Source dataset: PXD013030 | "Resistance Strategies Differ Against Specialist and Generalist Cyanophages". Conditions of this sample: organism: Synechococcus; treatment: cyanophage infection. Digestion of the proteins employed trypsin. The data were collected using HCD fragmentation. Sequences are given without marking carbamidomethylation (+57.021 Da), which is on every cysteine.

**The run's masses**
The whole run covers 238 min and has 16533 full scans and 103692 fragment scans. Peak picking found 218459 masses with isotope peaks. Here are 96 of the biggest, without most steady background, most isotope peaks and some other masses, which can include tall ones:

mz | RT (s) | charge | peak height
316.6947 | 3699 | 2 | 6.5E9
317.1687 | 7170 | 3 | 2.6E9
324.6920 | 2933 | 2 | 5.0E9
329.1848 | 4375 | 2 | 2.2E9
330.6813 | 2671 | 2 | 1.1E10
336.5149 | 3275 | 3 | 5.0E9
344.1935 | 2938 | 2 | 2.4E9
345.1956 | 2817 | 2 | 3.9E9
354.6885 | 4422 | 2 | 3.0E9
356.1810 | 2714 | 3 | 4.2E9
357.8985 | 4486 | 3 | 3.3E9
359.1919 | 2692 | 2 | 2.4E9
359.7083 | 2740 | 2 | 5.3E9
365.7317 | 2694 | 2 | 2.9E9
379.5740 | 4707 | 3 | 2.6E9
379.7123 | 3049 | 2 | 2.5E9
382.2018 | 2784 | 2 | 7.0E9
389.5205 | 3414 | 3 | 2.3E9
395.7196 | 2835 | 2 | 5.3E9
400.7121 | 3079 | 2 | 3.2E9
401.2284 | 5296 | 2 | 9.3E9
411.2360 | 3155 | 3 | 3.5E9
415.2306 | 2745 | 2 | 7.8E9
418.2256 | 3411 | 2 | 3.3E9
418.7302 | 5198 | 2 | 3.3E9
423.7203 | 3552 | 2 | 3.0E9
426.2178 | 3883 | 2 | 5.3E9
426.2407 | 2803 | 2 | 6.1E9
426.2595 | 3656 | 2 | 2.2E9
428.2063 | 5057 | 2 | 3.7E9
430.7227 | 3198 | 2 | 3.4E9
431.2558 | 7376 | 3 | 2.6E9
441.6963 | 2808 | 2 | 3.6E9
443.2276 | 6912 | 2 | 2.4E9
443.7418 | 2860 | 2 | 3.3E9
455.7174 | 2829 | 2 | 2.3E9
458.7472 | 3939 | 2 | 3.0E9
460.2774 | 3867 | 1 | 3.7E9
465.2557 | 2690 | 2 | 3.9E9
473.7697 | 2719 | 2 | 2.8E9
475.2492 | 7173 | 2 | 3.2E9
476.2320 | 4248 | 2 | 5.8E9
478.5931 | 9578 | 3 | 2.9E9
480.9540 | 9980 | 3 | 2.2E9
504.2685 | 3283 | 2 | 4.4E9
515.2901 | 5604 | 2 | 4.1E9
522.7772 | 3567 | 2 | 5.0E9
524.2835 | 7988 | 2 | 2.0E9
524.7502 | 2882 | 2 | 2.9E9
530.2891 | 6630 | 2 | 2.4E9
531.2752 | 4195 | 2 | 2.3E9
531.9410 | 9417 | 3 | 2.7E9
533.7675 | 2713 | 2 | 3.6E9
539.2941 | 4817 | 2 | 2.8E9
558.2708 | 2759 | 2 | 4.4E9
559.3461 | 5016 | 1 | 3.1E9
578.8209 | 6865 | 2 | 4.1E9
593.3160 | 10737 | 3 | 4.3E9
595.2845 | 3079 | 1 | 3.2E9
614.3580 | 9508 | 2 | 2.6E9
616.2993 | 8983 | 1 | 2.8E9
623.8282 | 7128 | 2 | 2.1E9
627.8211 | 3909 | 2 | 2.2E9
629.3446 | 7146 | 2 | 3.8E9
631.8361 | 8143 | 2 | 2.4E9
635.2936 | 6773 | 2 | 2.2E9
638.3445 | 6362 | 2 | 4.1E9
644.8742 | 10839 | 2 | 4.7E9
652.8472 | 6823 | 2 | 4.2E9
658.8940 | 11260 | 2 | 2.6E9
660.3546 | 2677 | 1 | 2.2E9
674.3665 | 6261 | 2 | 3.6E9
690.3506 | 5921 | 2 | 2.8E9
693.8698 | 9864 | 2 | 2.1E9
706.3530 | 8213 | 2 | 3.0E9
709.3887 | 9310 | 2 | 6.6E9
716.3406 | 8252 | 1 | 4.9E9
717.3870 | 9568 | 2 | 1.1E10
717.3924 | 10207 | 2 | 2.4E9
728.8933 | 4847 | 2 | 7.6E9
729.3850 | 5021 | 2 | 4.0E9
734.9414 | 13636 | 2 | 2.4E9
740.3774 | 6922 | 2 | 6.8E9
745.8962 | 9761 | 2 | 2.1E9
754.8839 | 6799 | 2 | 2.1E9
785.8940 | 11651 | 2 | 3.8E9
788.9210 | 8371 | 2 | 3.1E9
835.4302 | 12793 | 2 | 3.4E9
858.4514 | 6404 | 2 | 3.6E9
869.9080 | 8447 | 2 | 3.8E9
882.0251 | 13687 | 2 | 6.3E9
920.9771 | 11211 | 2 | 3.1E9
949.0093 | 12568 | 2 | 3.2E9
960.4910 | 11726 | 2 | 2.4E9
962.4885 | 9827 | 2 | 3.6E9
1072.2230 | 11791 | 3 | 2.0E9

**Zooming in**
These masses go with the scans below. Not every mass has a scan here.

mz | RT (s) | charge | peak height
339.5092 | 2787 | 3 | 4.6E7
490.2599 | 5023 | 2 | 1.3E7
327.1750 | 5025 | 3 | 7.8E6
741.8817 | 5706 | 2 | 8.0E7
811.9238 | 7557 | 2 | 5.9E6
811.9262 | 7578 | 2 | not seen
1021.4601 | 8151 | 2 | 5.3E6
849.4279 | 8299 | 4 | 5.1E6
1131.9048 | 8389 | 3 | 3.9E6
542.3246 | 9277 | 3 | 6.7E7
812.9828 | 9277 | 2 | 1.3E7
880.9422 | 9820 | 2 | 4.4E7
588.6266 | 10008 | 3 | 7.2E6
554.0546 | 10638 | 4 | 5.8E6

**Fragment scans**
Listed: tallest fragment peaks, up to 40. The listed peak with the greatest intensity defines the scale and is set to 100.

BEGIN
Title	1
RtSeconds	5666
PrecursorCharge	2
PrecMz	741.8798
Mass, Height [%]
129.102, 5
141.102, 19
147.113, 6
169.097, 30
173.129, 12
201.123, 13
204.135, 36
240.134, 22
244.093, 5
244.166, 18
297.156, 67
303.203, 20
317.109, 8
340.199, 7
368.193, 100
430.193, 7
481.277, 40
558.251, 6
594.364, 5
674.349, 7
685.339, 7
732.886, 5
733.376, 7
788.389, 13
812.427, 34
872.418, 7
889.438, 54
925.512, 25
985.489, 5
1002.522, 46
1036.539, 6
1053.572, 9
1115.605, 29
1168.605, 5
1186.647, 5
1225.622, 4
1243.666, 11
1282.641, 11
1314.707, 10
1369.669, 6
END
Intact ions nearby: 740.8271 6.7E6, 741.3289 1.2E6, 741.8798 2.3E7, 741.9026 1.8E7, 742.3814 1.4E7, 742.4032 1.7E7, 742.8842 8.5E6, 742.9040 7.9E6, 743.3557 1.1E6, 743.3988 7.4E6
Fragment matches: -
Proposed peptide: no confident match

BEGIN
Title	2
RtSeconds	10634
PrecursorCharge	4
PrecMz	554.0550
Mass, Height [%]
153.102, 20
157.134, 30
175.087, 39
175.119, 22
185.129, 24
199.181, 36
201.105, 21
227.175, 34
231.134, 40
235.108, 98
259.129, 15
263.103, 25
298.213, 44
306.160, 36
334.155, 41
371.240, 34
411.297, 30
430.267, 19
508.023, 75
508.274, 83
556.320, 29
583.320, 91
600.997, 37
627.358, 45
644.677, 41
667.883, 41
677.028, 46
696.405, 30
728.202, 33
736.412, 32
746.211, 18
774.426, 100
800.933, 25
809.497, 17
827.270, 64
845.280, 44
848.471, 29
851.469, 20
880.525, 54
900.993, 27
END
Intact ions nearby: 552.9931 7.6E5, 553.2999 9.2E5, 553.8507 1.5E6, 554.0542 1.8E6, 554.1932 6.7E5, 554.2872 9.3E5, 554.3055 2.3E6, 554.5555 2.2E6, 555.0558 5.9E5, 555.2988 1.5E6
Fragment matches:
  157.134 a2+
  175.119 y1+
  185.129 b2+
  508.023 y17++++
  508.274 y17++++ M+1
  600.997 y15+++
  644.677 y16+++
  667.883 y11++
  677.028 y17+++
  736.412 y12++
  800.933 y13++
  900.993 y15++
Proposed peptide: LAPMTVEHGYLEFARPILR
Posterior probability: 90%
Not ruled out: -
Probably mixed in: LLALLPDPVR, 2+, precursor 553.85. Ions: b2+ 227.175, b3+ 298.213, y3+ 371.240, b4+ 411.297, y5+ 583.320, y6+ 696.405, y8+ 880.525

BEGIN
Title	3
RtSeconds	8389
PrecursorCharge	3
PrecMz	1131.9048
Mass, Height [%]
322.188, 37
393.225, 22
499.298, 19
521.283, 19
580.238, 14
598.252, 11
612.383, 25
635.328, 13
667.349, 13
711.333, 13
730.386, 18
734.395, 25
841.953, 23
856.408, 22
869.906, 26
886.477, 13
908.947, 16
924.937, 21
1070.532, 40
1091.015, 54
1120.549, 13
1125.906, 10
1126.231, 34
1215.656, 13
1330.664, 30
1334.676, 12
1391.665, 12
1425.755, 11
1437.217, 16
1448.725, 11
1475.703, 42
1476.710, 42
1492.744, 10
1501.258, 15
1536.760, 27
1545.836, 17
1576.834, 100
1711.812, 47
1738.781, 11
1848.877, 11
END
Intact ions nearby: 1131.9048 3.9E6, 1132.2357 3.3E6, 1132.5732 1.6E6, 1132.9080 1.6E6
Fragment matches:
  322.188 b3+
  393.225 b4+
  499.298 y5+
  521.283 b5+
  612.383 y6+
  635.328 b6+
  667.349 b13++
  734.395 b7+
  841.953 b16++
  856.408 y16++
  924.937 y17++
  1070.532 y30+++
  1125.906 precursor-H2O+++
  1126.231 precursor-NH3+++
  1330.664 y25++
  1391.665 b26++
  1437.217 y27++
  1492.744 y28-NH3++
  1536.760 y29++
  1545.836 b15+
  1711.812 y16+
  1848.877 y17+
Proposed peptide: ALHAQNVSENAVVLVHPTCGPTQQDDIPGAVR
Posterior probability: 90%
Not ruled out: -

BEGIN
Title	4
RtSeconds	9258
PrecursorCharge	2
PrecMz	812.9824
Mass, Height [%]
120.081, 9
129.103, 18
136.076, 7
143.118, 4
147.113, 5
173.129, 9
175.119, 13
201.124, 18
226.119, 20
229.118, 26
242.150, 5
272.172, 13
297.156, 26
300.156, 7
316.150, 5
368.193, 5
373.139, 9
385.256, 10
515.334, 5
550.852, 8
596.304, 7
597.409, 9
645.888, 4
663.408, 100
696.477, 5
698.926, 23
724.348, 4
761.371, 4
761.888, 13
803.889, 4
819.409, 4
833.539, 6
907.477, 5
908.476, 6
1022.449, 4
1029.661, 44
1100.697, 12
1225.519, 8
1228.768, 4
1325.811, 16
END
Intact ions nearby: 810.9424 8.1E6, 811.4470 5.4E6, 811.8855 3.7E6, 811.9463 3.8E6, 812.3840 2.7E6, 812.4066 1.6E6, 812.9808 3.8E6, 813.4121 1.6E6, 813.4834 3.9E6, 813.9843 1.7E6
Fragment matches:
  175.119 y1+
  201.124 a2+
  226.119 internal PQ
  229.118 b2+
  272.172 y2+
  297.156 internal APQ
  300.156 b3+
  368.193 internal APQA
  385.256 y3+
  515.334 y9++
  550.852 y10++
  596.304 b6+
  597.409 y5+
  663.408 y12++
  696.477 y6+
  698.926 y13++
  833.539 y7+
  1029.661 y9+
  1100.697 y10+
  1325.811 y12+
Proposed peptide: DIAPQAPVHVLVIPR
Posterior probability: 99%
Not ruled out: -

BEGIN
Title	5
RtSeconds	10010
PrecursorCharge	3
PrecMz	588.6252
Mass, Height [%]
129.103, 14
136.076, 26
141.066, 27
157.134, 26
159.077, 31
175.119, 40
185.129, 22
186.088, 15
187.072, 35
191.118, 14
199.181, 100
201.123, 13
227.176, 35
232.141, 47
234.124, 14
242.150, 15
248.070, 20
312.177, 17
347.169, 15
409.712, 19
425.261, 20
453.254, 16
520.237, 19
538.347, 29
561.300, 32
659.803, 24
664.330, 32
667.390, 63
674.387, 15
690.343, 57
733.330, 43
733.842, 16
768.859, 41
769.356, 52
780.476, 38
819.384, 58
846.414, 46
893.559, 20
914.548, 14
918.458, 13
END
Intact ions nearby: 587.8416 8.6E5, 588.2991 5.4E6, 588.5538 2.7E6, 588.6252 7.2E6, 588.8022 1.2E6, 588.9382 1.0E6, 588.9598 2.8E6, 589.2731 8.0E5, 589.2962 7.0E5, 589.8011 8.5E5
Fragment matches:
  175.119 y1+
  520.237 y4+
  664.330 b12-H2O++
  690.343 y6+
  733.330 b6+
  819.384 y7+
  846.414 b7+
  918.458 y8+
Proposed peptide: AERFDNLVEGLTEDR
Posterior probability: 90%
Not ruled out: -
Probably mixed in: GESCPDKQELQGQLIEILHR, 4+, precursor 588.30. Ions: b2+ 187.072, y2+ 312.177, y3+ 425.261, y4+ 538.347, y5+ 667.390, y6+ 780.476, y7+ 893.559

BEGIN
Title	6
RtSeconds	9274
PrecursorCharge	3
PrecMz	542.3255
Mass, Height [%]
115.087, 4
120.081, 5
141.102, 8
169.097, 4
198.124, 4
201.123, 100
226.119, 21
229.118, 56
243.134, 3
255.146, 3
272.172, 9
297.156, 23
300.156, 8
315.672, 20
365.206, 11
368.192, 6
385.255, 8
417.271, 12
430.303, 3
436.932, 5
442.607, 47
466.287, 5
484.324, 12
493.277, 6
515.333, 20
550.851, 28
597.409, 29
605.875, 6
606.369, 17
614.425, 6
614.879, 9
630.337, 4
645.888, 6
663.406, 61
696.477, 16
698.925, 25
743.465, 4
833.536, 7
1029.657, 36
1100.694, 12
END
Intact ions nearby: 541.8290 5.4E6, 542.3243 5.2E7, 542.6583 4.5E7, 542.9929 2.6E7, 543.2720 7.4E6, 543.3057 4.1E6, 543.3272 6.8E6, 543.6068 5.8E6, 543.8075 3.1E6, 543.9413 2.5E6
Same neutral mass as scan 4, in a different charge state and at about the same time. Recurring here: scan 4's y6+, y7+, y9+, y9++, y10+, y10++, y12++ and y13++.
Fragment matches:
  141.102 internal AP-CO
  169.097 internal AP
  198.124 internal PQ-CO
  201.123 a2+
  226.119 internal PQ
  229.118 b2+
  255.146 y2-NH3+
  272.172 y2+
  297.156 internal APQ
  300.156 b3+
  368.192 internal APQA
  385.255 y3+
  417.271 y7++
  442.607 y12+++
  466.287 y13+++
  484.324 y4+
  493.277 internal PQAPV
  515.333 y9++
  550.851 y10++
  597.409 y5+
  606.369 y11-NH3++
  614.879 y11++
  630.337 internal PQAPVH
  663.406 y12++
  696.477 y6+
  698.925 y13++
  833.536 y7+
  1029.657 y9+
  1100.694 y10+
Proposed peptide: DIAPQAPVHVLVIPR
Posterior probability: 99%
Not ruled out: -

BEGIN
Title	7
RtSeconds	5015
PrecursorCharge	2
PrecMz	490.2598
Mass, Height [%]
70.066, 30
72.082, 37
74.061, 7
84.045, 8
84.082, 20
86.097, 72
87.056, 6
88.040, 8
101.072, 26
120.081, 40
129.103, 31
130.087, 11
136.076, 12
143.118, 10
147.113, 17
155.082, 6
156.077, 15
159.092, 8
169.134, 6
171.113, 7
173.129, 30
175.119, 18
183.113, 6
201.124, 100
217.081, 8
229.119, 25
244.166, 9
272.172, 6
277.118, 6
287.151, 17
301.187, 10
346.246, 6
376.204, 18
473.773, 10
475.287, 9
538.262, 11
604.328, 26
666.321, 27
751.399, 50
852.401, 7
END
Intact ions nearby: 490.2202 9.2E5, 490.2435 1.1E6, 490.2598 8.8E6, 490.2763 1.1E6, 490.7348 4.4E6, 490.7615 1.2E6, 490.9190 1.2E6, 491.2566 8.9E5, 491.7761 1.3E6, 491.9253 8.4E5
Fragment matches:
  84.045 E-H2O immonium
  84.082 K-NH3 immonium
  86.097 L/I immonium
  88.040 a1+
  120.081 F immonium
  129.103 y1-H2O+
  130.087 y1-NH3+
  147.113 y1+
  201.124 a2+
  229.119 b2+
  277.118 internal FE
  346.246 y3+
  376.204 y6++
  475.287 y4+
  604.328 y5+
  751.399 y6+
Proposed peptide: DLFEEAKK
Posterior probability: 99%
Not ruled out: -

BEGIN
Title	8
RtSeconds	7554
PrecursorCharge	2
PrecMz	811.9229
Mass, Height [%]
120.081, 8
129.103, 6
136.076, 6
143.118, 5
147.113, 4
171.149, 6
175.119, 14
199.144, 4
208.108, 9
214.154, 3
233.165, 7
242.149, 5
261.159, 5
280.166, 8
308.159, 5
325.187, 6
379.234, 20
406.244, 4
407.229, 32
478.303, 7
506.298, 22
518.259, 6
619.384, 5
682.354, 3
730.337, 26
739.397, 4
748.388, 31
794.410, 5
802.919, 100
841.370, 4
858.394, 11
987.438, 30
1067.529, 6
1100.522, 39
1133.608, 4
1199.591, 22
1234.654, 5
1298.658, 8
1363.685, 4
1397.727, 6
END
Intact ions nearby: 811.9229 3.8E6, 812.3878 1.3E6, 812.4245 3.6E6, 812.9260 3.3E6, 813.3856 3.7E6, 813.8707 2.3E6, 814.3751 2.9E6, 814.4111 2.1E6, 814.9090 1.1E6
Fragment matches:
  171.149 internal VV-CO
  175.119 y1+
  199.144 internal VV
  208.108 b2-H2O+
  308.159 b3-NH3+
  325.187 b3+
  406.244 b4-H2O+
  407.229 b4-NH3+
  506.298 b5-NH3+
  518.259 y4+
  619.384 b6-NH3+
  730.337 y6+
  802.919 precursor-H2O++
  841.370 y7-NH3+
  858.394 y7+
  987.438 y8+
  1100.522 y9+
  1199.591 y10+
  1298.658 y11+
  1397.727 y12+
Proposed peptide: QPVVVIEQPDEVDR
Posterior probability: 99%
Not ruled out: -

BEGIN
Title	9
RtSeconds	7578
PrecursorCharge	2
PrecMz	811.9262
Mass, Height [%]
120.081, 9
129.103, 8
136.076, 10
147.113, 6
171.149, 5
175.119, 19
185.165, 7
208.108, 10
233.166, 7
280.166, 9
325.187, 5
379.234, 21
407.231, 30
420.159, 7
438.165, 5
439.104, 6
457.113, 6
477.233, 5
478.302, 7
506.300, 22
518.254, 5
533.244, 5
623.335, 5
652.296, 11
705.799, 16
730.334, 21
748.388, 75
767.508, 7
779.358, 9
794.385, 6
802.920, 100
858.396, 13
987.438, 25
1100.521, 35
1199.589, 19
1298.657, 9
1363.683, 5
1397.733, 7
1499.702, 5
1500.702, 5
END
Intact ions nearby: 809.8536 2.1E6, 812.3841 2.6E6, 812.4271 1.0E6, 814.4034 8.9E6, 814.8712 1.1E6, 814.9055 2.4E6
The same precursor as scan 8 and at about the same time. Recurring here: that scan's y4+, y6+, y7+, y8+, y9+, y10+, y11+ and y12+.
Fragment matches:
  175.119 y1+
  208.108 b2-H2O+
  325.187 b3+
  407.231 b4-NH3+
  506.300 b5-NH3+
  518.254 y4+
  730.334 y6+
  802.920 precursor-H2O++
  858.396 y7+
  987.438 y8+
  1100.521 y9+
  1199.589 y10+
  1298.657 y11+
  1397.733 y12+
Proposed peptide: QPVVVIEQPDEVDR
Posterior probability: 99%
Not ruled out: -

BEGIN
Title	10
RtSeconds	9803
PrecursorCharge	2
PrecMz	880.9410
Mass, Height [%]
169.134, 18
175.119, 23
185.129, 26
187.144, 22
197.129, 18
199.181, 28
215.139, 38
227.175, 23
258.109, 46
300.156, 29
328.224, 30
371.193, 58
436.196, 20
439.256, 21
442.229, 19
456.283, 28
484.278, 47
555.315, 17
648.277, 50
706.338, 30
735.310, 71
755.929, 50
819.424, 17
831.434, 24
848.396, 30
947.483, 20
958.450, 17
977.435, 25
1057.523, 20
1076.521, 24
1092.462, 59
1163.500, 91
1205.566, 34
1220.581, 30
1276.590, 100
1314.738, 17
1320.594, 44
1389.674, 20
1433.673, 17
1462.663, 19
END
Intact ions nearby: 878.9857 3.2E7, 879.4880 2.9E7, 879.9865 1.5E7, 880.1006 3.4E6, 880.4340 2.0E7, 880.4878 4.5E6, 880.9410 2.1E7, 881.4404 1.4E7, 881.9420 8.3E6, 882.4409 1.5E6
Fragment matches:
  175.119 y1+
  187.144 a2+
  197.129 b2-H2O+
  215.139 b2+
  328.224 b3+
  831.434 y8+
  1205.566 y11+
  1320.594 y12+
  1433.673 y13+
Proposed peptide: TLLIDCDVIQADAGTR
Posterior probability: 90%
Not ruled out: -
Probably mixed in: AGELLLADEISPDTCR, 2+, precursor 880.43. Ions: b3+ 258.109, b4+ 371.193, y3+ 436.196, b5+ 484.278, y5+ 648.277, y6+ 735.310, y7+ 848.396, y8+ 977.435, y9+ 1092.462, y10+ 1163.500, y11+ 1276.590, y12+ 1389.674

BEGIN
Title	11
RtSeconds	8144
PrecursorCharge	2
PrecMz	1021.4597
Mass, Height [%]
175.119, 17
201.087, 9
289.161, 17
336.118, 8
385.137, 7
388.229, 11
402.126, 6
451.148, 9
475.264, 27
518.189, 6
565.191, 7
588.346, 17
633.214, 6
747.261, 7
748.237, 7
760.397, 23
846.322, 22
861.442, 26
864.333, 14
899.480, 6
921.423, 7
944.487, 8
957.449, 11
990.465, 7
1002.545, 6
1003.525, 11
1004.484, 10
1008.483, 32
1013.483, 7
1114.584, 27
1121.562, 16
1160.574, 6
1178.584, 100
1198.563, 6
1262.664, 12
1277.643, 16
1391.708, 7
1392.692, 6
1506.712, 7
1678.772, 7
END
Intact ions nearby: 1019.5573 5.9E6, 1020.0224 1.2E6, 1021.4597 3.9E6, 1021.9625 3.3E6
Fragment matches:
  175.119 y1+
  201.087 b2+
  289.161 y2+
  336.118 internal YGD
  388.229 y3+
  402.126 internal GDDN
  451.148 internal YGDD
  475.264 y4+
  518.189 b5-H2O+
  588.346 y5+
  633.214 b6-H2O+
  747.261 b7-H2O+
  748.237 b7-NH3+
  760.397 y7+
  846.322 b8-H2O+
  861.442 y8+
  864.333 b8+
  921.423 y17++
  990.465 y9-H2O+
  1008.483 y9+
  1114.584 y11-CH4SO+
  1121.562 y10+
  1160.574 y11-H2O+
  1178.584 y11+
  1277.643 y12+
  1391.708 y13+
  1506.712 y14+
  1678.772 y16+
Proposed peptide: EAYGDDNVGLM(ox)TGDLSVNR
Posterior probability: 99%
Not ruled out: -

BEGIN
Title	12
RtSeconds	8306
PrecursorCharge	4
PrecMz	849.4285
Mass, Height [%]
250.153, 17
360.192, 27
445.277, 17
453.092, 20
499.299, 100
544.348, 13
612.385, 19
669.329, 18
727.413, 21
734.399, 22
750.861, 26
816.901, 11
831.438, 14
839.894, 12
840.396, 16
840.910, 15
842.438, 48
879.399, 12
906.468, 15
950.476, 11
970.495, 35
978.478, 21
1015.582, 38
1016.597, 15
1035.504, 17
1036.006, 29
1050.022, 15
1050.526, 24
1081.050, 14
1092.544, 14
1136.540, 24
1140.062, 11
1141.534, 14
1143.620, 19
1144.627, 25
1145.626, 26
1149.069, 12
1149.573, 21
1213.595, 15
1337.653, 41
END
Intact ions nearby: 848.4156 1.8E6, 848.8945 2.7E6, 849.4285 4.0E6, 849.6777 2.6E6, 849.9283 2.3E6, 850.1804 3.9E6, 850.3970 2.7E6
Relative to scan 3, this peptide measures about 0.99 Da heavier. The peaks in common include that scan's b7+, y5+ and y6+.
Fragment matches:
  250.153 y5++
  499.299 y5+
  612.385 y6+
  727.413 y7+
  734.399 b7+
  842.438 y8+
  950.476 b9+
  970.495 y9+
  1050.022 b20++
  1050.526 b20++ M+1
  1136.540 b11+
  1140.062 b22-H2O++
  1149.069 b22++
  1149.573 b22++ M+1
Proposed peptide: ALHAQNVSEN(deam)AVVLVHPTCGPTQQDDIPGAVR
Posterior probability: 85%
Not ruled out: -

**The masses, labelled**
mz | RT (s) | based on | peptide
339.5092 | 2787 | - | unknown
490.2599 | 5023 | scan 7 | DLFEEAKK
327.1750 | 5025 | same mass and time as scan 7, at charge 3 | DLFEEAKK
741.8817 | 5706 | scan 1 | unknown
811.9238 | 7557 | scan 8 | QPVVVIEQPDEVDR
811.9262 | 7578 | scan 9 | QPVVVIEQPDEVDR
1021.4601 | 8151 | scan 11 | EAYGDDNVGLM(ox)TGDLSVNR
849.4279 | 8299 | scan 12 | ALHAQNVSEN(deam)AVVLVHPTCGPTQQDDIPGAVR
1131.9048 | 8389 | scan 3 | ALHAQNVSENAVVLVHPTCGPTQQDDIPGAVR
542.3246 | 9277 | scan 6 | DIAPQAPVHVLVIPR
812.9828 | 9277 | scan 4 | DIAPQAPVHVLVIPR
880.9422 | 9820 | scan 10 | TLLIDCDVIQADAGTR
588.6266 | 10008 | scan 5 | AERFDNLVEGLTEDR
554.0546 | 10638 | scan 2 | LAPMTVEHGYLEFARPILR